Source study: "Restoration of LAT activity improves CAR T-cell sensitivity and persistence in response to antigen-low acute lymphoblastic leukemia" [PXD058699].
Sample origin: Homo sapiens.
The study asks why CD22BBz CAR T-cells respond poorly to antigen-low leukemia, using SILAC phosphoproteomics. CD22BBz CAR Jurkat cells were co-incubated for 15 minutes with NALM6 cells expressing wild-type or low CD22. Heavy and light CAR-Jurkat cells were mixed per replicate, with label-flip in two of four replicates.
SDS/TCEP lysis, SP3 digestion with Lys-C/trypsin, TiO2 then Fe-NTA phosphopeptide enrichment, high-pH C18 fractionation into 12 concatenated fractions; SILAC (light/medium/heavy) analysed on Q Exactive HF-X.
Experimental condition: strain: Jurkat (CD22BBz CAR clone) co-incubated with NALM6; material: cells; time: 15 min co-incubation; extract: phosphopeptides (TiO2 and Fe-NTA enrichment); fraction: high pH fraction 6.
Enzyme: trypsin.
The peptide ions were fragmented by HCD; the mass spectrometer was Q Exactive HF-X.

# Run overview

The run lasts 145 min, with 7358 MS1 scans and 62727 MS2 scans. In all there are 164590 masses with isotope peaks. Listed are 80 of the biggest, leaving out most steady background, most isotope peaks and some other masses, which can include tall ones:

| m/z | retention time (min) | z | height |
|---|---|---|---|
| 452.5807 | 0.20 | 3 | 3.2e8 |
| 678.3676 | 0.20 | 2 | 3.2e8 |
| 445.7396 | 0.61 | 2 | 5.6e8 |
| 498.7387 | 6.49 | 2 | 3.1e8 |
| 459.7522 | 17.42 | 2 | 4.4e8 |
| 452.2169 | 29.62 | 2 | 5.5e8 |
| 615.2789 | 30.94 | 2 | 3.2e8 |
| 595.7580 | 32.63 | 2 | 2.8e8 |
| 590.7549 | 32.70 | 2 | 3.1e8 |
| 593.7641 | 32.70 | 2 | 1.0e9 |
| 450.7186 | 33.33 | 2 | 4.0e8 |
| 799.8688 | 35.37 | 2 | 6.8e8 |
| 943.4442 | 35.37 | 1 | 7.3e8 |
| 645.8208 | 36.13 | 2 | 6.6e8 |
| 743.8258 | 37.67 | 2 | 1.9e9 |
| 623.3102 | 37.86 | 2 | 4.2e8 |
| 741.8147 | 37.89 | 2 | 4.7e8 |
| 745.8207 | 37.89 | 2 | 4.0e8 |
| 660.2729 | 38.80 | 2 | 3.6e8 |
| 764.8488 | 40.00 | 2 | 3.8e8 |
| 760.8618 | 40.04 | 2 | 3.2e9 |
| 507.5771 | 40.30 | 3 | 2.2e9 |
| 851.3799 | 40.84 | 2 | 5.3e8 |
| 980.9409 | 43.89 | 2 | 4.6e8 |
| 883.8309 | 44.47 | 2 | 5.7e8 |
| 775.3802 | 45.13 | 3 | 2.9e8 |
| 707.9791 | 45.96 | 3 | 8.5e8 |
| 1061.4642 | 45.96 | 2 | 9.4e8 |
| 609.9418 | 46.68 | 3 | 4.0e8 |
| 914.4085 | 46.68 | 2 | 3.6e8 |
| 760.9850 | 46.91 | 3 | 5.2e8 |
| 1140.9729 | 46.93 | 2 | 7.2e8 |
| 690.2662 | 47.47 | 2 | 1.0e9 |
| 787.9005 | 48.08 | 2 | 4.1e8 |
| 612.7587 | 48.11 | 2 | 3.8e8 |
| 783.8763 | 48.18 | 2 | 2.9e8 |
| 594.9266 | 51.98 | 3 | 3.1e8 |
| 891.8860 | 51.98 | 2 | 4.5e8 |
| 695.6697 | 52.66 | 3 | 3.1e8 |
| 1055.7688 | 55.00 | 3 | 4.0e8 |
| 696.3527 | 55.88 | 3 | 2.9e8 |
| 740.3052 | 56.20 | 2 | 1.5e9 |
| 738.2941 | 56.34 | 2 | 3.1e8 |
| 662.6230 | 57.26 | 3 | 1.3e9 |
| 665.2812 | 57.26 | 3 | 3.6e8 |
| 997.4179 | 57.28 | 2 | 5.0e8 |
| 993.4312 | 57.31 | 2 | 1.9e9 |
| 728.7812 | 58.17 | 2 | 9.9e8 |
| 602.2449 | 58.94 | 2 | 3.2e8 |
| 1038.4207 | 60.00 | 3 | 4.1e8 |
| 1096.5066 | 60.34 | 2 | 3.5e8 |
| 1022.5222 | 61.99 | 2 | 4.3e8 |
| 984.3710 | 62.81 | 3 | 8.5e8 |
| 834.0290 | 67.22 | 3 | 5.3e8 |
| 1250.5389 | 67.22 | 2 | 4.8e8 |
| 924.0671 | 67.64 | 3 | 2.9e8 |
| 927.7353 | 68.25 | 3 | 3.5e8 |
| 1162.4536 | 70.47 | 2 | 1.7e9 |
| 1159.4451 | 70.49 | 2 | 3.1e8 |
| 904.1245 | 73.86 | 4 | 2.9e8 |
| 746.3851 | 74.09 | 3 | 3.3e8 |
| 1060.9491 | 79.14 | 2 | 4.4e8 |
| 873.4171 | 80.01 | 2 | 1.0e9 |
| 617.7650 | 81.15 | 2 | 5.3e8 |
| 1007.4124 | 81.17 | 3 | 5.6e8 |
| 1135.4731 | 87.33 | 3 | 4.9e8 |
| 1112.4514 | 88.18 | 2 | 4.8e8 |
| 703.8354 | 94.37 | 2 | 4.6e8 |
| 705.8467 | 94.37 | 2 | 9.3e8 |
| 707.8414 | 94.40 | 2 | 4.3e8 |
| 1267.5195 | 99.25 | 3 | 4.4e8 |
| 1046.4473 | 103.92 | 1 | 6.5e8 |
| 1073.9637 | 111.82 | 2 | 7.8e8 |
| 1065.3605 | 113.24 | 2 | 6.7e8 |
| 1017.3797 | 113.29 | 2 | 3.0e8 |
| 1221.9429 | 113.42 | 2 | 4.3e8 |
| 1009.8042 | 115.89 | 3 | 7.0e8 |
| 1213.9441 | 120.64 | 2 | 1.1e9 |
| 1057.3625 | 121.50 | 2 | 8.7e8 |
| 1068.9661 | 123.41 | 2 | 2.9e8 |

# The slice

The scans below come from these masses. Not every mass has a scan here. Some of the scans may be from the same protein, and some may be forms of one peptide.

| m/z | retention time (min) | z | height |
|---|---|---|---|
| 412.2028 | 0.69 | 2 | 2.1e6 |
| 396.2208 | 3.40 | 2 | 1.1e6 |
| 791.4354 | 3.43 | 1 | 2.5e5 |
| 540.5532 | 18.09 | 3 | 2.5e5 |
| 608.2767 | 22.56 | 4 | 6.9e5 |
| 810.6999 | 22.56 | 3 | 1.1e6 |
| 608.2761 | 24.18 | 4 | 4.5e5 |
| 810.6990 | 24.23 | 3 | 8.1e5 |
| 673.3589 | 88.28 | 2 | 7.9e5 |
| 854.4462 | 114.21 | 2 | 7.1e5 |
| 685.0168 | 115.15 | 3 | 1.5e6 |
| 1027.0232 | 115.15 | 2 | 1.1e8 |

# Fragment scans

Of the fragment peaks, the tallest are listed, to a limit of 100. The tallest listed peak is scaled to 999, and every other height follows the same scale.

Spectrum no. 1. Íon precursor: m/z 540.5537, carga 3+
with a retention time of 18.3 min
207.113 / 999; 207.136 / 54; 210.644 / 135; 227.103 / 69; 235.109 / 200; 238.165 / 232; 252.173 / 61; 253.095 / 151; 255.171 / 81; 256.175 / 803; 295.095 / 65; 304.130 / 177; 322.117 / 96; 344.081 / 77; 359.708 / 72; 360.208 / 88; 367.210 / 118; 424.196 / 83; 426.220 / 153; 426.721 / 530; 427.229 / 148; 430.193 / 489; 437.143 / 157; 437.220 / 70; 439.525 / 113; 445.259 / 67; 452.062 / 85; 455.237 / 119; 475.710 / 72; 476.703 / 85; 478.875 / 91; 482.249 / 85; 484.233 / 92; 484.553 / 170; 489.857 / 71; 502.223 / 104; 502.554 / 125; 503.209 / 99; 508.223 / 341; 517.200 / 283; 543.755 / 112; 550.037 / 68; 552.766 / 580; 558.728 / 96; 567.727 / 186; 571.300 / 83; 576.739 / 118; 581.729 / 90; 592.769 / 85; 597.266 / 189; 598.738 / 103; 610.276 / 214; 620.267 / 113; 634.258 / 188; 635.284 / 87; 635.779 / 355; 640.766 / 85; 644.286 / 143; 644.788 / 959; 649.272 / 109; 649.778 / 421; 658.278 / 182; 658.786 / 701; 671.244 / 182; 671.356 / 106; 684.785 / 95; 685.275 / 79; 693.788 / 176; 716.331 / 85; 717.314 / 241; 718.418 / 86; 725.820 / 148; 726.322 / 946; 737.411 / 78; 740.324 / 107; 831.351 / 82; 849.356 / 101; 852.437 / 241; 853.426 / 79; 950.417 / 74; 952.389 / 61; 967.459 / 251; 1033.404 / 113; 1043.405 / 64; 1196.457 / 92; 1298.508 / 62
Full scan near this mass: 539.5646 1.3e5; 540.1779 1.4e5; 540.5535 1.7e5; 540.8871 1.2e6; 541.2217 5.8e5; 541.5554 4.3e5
Peak labels: no assignments
Sequences that fit: none found

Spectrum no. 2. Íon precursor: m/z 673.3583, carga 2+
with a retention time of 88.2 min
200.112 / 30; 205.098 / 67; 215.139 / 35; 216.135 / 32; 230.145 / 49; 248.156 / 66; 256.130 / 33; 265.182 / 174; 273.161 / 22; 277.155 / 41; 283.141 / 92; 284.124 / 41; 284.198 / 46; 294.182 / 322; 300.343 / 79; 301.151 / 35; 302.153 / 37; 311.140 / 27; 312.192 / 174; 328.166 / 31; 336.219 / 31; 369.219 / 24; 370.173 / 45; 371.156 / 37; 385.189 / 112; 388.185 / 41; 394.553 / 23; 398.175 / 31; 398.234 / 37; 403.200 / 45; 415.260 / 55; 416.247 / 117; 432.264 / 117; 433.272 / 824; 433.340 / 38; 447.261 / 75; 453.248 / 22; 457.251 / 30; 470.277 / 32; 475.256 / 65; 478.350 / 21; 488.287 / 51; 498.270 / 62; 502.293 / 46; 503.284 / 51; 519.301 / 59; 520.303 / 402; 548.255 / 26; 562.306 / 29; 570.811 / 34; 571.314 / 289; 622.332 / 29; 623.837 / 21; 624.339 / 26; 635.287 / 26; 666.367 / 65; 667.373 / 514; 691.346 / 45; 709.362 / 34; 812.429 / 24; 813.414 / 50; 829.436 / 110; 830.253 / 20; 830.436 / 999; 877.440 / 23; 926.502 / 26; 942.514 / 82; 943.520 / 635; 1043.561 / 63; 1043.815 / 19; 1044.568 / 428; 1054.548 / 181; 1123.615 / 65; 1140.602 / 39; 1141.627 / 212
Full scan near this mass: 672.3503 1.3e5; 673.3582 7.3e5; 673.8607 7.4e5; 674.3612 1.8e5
Peak labels:
  205.098 b2
  215.139 int(TI)
  248.156 y2-NH3
  256.130 int(SPA)
  265.182 y2
  277.155 int(IY)
  283.141 int(PAN)
  294.182 int(PTI-H2O)
  302.153 b3
  311.140 int(YF)
  312.192 int(PTI)
  336.219 y3
  370.173 int(SPAN)
  385.189 b4-H2O
  398.175 int(YFS)
  403.200 b4
  415.260 y4-H2O
  416.247 y4-NH3
  433.272 y4
  475.256 int(PTIY)
  498.270 b5-H2O
  502.293 y5-H2O
  520.303 y5
  562.306 y10-H2O^2+
  571.314 y10^2+
  667.373 y6
  709.362 int(PTIYFS)
  812.429 y7-H2O
  813.414 y7-NH3
  830.436 y7
  926.502 y8-NH3
  943.520 y8
  1044.568 y9
  1123.615 y10-H2O
  1141.627 y10
Sequences that fit:
1. GFPTIYFSPANK(+4) [0.99]

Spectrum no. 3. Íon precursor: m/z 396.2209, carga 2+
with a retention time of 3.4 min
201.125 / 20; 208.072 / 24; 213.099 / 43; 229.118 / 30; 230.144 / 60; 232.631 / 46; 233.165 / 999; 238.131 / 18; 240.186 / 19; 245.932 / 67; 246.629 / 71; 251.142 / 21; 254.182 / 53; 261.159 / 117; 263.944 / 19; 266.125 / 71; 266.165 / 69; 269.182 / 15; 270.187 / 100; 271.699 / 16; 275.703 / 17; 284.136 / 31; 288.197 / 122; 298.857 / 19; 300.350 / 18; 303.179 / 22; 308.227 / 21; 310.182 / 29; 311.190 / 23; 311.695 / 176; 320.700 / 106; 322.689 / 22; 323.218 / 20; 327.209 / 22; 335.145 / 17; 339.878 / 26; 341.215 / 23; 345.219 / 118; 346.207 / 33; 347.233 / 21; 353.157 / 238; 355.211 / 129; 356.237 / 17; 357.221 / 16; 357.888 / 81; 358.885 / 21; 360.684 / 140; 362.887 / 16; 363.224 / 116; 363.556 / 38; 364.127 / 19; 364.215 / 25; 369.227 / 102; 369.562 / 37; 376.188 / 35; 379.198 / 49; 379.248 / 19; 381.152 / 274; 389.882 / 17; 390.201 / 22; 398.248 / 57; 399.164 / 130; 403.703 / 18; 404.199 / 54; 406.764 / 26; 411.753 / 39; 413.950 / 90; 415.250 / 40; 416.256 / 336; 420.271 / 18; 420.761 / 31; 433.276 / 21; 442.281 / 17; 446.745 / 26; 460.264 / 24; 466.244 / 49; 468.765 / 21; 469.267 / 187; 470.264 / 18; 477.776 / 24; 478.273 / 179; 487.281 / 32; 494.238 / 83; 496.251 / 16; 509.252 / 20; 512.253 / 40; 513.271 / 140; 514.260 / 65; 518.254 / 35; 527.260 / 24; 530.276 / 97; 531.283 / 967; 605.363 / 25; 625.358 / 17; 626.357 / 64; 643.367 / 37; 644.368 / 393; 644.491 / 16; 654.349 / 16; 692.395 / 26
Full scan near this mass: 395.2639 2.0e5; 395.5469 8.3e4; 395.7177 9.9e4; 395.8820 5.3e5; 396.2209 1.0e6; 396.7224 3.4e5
Peak labels:
  201.125 int(LD-CO)
  229.118 int(LD)
  233.165 a2
  261.159 b2
  266.125 int(AGH)
  270.187 y2-H2O
  288.197 y2
  322.689 y6^2+
  327.209 y3-H2O
  345.219 y3
  376.188 b3
  381.152 int(DAGH)
  398.248 y4-H2O
  416.256 y4
  513.271 y5-H2O
  514.260 y5-NH3
  531.283 y5
  626.357 y6-H2O
  644.368 y6
Sequences that fit:
1. FLDAGHK(+4) [0.98]

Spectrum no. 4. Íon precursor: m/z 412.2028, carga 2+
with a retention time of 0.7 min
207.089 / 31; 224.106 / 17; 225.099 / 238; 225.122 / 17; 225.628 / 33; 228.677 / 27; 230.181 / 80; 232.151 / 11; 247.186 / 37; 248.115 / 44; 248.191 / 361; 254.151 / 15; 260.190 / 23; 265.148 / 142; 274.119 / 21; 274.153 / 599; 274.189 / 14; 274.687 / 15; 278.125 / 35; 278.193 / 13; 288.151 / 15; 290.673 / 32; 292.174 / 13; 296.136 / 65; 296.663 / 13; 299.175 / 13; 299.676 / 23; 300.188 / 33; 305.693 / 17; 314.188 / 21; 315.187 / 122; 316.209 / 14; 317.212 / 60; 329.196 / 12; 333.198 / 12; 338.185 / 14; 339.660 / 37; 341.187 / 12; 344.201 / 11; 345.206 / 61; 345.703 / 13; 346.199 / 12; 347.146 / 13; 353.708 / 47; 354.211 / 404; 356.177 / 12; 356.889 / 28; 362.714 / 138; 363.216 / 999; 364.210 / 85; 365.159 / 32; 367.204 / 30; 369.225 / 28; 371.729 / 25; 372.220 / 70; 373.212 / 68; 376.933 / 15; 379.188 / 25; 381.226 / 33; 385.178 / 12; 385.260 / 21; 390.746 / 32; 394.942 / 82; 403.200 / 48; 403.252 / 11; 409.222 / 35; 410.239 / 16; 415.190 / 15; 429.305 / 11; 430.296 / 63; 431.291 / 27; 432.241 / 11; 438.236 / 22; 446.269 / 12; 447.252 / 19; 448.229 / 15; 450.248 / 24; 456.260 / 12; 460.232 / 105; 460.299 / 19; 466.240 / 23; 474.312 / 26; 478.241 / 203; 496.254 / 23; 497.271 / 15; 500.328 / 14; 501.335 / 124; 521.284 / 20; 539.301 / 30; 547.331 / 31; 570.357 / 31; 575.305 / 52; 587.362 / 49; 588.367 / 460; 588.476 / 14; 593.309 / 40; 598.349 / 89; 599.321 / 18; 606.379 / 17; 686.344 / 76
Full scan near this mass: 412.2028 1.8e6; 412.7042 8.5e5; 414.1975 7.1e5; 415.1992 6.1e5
Peak labels:
  207.089 b2-H2O
  225.099 b2
  230.181 y2-H2O
  248.191 y2
  278.125 b3-H2O
  288.151 b6-H3PO4^2+
  296.136 b3
  317.212 y3-H3PO4
  363.216 parent-H3PO4^2+
  381.226 a4
  403.200 parent-H2O^2+
  409.222 b4
  415.190 y3
  430.296 y4-H3PO4
  478.241 b5-H3PO4
  501.335 y5-H3PO4
  588.367 y6-H3PO4
  686.344 y6
Sequences that fit:
1. HSAIS(ph)PK(+4) [0.90]

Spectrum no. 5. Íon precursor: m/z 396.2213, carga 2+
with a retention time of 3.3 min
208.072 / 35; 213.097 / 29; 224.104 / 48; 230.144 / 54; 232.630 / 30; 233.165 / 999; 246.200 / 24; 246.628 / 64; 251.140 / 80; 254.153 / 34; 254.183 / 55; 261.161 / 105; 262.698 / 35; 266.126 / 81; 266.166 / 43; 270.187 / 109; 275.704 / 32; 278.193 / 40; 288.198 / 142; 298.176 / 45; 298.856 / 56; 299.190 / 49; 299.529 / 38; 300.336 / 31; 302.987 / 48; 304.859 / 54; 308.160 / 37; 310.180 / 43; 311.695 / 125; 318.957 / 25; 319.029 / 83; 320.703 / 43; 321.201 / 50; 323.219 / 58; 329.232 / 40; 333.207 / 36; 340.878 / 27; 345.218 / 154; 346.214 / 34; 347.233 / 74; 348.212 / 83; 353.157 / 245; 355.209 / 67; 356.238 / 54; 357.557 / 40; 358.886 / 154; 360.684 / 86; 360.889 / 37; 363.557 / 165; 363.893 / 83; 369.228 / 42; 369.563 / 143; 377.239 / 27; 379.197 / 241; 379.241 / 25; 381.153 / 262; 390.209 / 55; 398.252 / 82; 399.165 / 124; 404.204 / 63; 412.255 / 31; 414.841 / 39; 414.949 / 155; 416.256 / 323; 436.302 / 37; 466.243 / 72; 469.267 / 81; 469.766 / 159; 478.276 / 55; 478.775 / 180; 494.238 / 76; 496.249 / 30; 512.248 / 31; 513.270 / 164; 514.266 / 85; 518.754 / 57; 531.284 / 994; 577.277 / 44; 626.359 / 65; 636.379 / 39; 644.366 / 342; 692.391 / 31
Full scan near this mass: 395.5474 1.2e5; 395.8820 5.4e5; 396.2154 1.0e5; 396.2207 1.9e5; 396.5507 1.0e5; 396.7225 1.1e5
Same precursor as scan 3 and at about the same time. Shared peaks include scan 3's b2, y2, y3, y4, y5 and y6.
Peak labels:
  233.165 a2
  261.161 b2
  266.126 int(AGH)
  270.187 y2-H2O
  288.198 y2
  345.218 y3
  381.153 int(DAGH)
  416.256 y4
  513.270 y5-H2O
  531.284 y5
  626.359 y6-H2O
  644.366 y6
Sequences that fit:
1. FLDAGHK(+4) [0.99]

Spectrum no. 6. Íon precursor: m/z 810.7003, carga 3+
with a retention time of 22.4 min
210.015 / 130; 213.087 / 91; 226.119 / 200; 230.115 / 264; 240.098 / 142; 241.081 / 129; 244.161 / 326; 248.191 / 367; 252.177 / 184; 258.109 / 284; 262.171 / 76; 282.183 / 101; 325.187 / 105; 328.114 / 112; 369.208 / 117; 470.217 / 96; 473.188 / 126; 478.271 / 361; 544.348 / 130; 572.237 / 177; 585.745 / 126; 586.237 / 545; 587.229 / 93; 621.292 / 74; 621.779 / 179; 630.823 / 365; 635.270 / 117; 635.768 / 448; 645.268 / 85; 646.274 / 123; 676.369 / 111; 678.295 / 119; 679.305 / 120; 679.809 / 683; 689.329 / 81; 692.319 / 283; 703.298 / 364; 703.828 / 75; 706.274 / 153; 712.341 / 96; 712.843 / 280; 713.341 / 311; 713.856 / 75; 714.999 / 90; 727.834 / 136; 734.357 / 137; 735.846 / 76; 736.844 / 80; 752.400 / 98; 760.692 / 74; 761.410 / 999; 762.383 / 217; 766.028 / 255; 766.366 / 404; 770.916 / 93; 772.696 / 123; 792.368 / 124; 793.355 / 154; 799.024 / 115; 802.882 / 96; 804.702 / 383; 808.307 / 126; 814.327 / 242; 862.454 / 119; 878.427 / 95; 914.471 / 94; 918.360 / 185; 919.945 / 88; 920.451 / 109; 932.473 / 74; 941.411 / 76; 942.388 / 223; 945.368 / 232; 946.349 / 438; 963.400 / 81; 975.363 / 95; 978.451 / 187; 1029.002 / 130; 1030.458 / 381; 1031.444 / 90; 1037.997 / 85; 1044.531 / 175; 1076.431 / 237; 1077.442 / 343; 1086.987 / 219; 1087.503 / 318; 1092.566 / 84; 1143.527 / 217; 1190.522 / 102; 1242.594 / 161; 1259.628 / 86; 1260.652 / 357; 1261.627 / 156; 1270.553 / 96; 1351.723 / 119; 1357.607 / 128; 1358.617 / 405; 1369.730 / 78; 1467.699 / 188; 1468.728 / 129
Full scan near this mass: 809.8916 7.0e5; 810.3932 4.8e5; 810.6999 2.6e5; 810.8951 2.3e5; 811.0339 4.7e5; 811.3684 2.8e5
Peak labels:
  230.115 a2
  240.098 b2-H2O
  241.081 b2-NH3
  248.191 y2
  258.109 b2
  325.187 int(PQV)
  328.114 b3-NH3
  473.188 b8-H2O^2+
  585.745 b10-H2O^2+
  586.237 b10-NH3^2+
  635.270 b11-H2O^2+
  635.768 b11-NH3^2+
  646.274 y6
  692.319 b12-NH3^2+
  703.298 y7
  727.834 b13-NH3^2+
  734.357 y14^2+
  802.882 y15^2+
  804.702 parent-H2O^3+
  808.307 b7-H2O
  814.327 y8-NH3
  914.471 y18-H3PO4^2+
  919.945 y17^2+
  920.451 y17^2+ isotope
  932.473 y10-H3PO4
  941.411 y9-H2O
  942.388 y9-NH3
  945.368 b8-H2O
  946.349 b8-NH3
  1030.458 y10
  1037.997 y20-H3PO4^2+
  1086.987 y20^2+
  1143.527 y11
  1242.594 y12
  1369.730 y14-H3PO4
  1467.699 y14
Sequences that fit:
1. QESC(cam)SPHHPQVLAQQGSGSS(ph)PK(+4) [0.80]
2. QESC(cam)SPHHPQVLAQQGSGS(ph)SPK(+4) [0.15]
3. QESC(cam)SPHHPQVLAQQGS(ph)GSSPK(+4) [0.05]
Localization is not certain.

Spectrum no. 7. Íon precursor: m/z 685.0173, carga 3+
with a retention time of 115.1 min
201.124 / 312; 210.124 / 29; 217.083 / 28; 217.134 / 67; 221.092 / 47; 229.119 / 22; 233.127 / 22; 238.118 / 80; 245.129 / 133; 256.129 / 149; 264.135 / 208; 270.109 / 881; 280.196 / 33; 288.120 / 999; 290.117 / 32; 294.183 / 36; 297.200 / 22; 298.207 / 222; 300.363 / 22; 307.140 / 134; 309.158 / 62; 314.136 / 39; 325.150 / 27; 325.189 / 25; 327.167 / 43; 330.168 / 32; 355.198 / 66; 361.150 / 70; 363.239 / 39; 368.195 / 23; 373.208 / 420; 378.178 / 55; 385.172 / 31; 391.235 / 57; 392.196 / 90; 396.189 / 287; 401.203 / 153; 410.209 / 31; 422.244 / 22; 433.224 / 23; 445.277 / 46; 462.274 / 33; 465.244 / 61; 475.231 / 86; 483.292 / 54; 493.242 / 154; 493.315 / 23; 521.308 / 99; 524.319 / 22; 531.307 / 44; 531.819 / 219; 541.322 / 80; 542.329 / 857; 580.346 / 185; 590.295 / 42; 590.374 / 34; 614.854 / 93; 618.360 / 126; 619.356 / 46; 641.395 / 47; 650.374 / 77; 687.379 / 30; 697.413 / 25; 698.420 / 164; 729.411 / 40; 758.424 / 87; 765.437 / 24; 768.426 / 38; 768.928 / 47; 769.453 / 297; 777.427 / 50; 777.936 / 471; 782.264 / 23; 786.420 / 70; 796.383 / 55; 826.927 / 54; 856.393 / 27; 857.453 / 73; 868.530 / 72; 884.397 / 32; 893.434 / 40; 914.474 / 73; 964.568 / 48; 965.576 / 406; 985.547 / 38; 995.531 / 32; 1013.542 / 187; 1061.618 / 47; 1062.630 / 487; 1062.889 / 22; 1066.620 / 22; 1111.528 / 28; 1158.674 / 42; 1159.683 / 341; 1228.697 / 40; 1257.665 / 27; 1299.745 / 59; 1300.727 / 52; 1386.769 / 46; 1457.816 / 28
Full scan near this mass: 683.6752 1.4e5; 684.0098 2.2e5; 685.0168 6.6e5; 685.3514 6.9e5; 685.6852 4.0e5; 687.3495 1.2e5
Peak labels:
  201.124 int(DI-CO)
  217.083 int(TD)
  217.134 int(PF-CO)
  229.119 int(DI)
  238.118 int(PAS-H2O)
  245.129 int(PF)
  256.129 int(PAS)
  270.109 b3-H2O
  280.196 y2-H2O
  288.120 b3
  294.183 int(PPV)
  298.207 y2
  325.189 int(PVAG)
  327.167 int(PASA)
  330.168 int(TDI)
  373.208 a4
  391.235 int(PPPV)
  392.196 int(PFF)
  401.203 b4
  422.244 int(PPVAG)
  445.277 y3
  462.274 int(PPPVA)
  483.292 y9^2+
  521.308 int(PPVAGV)
  524.319 y4-H2O
  531.819 y10^2+
  542.329 y4
  580.346 y11^2+
  614.854 y12-H3PO4^2+
  641.395 y5
  650.374 y13-H3PO4^2+
  698.420 y6
  729.411 y15-H3PO4^2+
  769.453 y7
  777.936 y16-H3PO4^2+
  796.383 b9-H3PO4
  826.927 y16^2+
  868.530 y8
  893.434 b10-H3PO4
  965.576 y9
  1062.630 y10
  1159.683 y11
  1228.697 y12-H3PO4
  1299.745 y13-H3PO4
  1386.769 y14-H3PO4
  1457.816 y15-H3PO4
Sequences that fit:
1. ATDIPASAS(ph)PPPVAGVPFFK(+4) [0.99]

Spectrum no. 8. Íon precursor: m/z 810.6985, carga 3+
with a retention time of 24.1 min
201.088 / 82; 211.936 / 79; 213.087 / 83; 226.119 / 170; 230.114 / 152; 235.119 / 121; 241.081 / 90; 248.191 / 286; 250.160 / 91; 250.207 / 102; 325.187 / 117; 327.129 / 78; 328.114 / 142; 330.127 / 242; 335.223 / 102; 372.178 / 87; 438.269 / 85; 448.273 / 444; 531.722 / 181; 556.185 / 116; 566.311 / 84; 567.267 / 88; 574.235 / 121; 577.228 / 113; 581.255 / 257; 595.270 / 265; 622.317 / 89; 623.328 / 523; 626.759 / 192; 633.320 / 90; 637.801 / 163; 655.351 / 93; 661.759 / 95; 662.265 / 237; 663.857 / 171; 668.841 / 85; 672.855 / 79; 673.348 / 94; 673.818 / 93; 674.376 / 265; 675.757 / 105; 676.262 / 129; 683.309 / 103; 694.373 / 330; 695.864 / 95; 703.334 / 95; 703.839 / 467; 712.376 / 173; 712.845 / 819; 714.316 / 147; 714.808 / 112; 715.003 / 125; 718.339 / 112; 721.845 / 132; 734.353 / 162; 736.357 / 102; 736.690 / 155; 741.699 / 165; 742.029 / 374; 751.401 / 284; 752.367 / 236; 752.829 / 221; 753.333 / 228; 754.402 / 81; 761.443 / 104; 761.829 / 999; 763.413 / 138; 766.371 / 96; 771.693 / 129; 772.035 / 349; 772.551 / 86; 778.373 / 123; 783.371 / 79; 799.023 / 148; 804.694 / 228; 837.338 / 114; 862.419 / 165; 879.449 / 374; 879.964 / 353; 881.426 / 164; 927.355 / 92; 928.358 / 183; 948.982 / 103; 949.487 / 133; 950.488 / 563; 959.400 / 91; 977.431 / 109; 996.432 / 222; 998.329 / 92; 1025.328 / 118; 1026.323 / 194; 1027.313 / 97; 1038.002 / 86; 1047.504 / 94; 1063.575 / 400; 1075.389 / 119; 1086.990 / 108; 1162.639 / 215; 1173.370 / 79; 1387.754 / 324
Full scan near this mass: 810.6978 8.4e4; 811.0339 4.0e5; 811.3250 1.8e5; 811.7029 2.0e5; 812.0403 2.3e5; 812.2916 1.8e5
Peak labels:
  230.114 a2
  241.081 b2-NH3
  248.191 y2
  325.187 int(PQV)
  327.129 b3-H2O
  328.114 b3-NH3
  335.223 y3
  372.178 int(PHH)
  438.269 int(PQVL)
  566.311 y6
  623.328 y7
  675.757 b11-NH3^2+
  676.262 b11-NH3^2+ isotope
  694.373 y14^2+
  734.353 y8-NH3
  751.401 y8
  754.402 y15-NH3^2+
  804.694 parent-H2O^3+
  862.419 y9-NH3
  879.449 y9
  879.964 y17^2+
  950.488 y10
  1025.328 b8-H2O
  1026.323 b8-NH3
  1038.002 y20-H3PO4^2+
  1063.575 y11
  1086.990 y20^2+
  1162.639 y12
  1387.754 y14
Sequences that fit:
1. QESC(cam)S(ph)PHHPQVLAQQGSGSSPK(+4) [0.95]
2. QES(ph)C(cam)SPHHPQVLAQQGSGSSPK(+4) [0.05]
Localization is not certain.

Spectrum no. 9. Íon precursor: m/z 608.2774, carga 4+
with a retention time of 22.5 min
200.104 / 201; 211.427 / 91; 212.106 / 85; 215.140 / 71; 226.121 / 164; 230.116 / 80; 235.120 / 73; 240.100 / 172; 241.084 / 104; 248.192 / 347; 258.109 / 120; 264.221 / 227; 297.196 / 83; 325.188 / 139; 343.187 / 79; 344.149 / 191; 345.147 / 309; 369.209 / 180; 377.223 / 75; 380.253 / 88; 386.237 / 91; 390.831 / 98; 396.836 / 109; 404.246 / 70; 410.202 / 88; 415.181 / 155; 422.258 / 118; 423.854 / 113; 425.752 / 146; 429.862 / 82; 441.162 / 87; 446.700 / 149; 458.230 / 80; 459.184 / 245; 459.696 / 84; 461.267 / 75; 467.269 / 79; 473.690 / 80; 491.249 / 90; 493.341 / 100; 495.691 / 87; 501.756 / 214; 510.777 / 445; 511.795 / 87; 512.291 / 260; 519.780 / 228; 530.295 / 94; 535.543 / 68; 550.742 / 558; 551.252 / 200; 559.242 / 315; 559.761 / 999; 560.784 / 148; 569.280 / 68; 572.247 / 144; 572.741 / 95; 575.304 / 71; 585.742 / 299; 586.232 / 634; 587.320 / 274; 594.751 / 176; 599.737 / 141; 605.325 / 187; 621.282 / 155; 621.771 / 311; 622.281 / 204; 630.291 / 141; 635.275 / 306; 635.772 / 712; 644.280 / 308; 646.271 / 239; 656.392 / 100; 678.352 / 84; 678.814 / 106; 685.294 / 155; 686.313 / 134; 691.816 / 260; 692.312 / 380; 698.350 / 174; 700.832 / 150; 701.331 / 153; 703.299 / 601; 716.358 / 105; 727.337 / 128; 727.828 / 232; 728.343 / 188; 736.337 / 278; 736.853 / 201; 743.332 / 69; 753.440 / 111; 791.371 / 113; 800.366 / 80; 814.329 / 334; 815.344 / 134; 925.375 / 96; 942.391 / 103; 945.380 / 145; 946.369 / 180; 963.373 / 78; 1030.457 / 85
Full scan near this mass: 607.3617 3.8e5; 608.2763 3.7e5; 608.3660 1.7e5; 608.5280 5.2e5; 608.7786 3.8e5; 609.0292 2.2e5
Peak labels:
  200.104 int(AQ)
  226.121 int(PQ)
  230.116 a2
  235.120 int(PH)
  240.100 b2-H2O
  241.084 b2-NH3
  248.192 y2
  258.109 b2
  325.188 int(PQV)
  345.147 b3
  396.836 b10^3+
  404.246 y4-H3PO4
  415.181 y3
  429.862 b11^3+
  461.267 y5-H3PO4
  559.242 y5
  585.742 b10-H2O^2+
  586.232 b10-NH3^2+
  594.751 b10^2+
  605.325 y7-H3PO4
  635.275 b11-H2O^2+
  635.772 b11-NH3^2+
  644.280 b11^2+
  646.271 y6
  685.294 y7-H2O
  691.816 b12-H2O^2+
  692.312 b12-NH3^2+
  700.832 b12^2+
  701.331 b12^2+ isotope
  703.299 y7
  727.337 b13-H2O^2+
  727.828 b13-NH3^2+
  736.337 b13^2+
  791.371 b14-H2O^2+
  800.366 b14^2+
  814.329 y8-NH3
  942.391 y9-NH3
  945.380 b8-H2O
  963.373 b8
  1030.457 y10
Sequences that fit:
1. QESC(cam)SPHHPQVLAQQGSGSS(ph)PK(+4) [0.85]
2. QESC(cam)SPHHPQVLAQQGSGS(ph)SPK(+4) [0.10]
Localization is not certain.

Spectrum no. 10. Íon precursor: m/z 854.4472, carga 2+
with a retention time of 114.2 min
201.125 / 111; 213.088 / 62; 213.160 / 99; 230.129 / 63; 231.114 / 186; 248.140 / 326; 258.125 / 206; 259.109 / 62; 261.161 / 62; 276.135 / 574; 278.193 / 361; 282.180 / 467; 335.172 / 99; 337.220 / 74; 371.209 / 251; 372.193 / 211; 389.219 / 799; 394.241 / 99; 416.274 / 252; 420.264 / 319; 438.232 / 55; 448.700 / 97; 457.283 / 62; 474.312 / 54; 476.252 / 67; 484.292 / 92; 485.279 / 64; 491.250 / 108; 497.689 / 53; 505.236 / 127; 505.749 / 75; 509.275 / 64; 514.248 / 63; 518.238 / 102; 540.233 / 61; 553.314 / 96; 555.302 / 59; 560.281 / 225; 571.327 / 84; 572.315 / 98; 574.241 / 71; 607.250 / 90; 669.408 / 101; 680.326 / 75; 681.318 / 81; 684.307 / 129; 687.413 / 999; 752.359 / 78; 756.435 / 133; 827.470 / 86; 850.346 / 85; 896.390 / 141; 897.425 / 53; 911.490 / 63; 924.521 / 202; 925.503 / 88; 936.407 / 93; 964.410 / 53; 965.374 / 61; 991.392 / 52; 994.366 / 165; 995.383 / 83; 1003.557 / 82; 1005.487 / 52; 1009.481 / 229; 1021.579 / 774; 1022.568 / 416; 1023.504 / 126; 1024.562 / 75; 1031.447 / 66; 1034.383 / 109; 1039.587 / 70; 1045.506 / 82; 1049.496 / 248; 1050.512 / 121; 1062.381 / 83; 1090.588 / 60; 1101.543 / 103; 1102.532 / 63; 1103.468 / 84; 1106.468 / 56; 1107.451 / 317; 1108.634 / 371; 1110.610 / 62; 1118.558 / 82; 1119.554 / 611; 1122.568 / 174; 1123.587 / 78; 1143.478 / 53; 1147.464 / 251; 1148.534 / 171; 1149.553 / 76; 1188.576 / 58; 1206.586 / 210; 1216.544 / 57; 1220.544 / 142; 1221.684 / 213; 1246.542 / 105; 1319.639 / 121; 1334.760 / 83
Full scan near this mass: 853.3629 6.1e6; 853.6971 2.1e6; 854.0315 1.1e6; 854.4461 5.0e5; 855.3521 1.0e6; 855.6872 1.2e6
Peak labels:
  201.125 int(IS)
  248.140 a2
  258.125 b2-H2O
  259.109 b2-NH3
  261.161 int(FL)
  276.135 b2
  337.220 y2
  371.209 b3-H2O
  372.193 b3-NH3
  389.219 b3
  394.241 y3
  484.292 b4-H2O
  485.279 b4-NH3
  560.281 y10^2+
  571.327 b5-H2O
  687.413 y6
  756.435 y7-H3PO4
  827.470 y8-H3PO4
  924.521 y9-H3PO4
  1021.579 y10-H3PO4
  1101.543 y10-H2O
  1102.532 y10-NH3
  1119.554 y10
  1188.576 y11-H2O
  1206.586 y11
  1221.684 y12-H3PO4
Sequences that fit:
1. QFLISPPAS(ph)PPVGWK(+4) [0.99]

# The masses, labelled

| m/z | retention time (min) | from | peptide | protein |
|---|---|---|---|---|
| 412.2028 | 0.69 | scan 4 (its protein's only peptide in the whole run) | HSAIS(ph)PK(+4) | ZC3H8 (rests on one peptide) |
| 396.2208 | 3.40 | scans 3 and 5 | FLDAGHK(+4) | PDIA3 |
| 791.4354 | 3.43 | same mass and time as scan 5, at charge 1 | FLDAGHK(+4) | PDIA3 |
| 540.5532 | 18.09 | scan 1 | unknown | - |
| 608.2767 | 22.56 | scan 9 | QESC(cam)SPHHPQVLAQQGSGSS(ph)PK(+4) (site uncertain) | ZNF687 |
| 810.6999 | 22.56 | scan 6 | QESC(cam)SPHHPQVLAQQGSGSS(ph)PK(+4) (site uncertain) | ZNF687 |
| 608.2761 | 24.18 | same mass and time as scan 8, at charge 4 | QESC(cam)S(ph)PHHPQVLAQQGSGSSPK(+4) (site uncertain) | ZNF687 |
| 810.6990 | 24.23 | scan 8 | QESC(cam)S(ph)PHHPQVLAQQGSGSSPK(+4) (site uncertain) | ZNF687 |
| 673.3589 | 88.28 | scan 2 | GFPTIYFSPANK(+4) | PDIA3 |
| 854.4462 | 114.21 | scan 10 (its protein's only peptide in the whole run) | QFLISPPAS(ph)PPVGWK(+4) | RCAN1 (or a close relative) (rests on one peptide) |
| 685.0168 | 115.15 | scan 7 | ATDIPASAS(ph)PPPVAGVPFFK(+4) | ZNF687 |
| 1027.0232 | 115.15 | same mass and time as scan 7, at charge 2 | ATDIPASAS(ph)PPPVAGVPFFK(+4) | ZNF687 |

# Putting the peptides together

- Scans 2, 3 and 5: 2 peptides of Protein disulfide-isomerase A3 (PDIA3, P30101). These scans cover residues 290-296 and 449-460 of its 505 residues.
- Scans 6, 7, 8 and 9: 2 peptides of Zinc finger protein 687 (ZNF687, Q8N1G0). These scans cover residues 223-264 of its 1237 residues.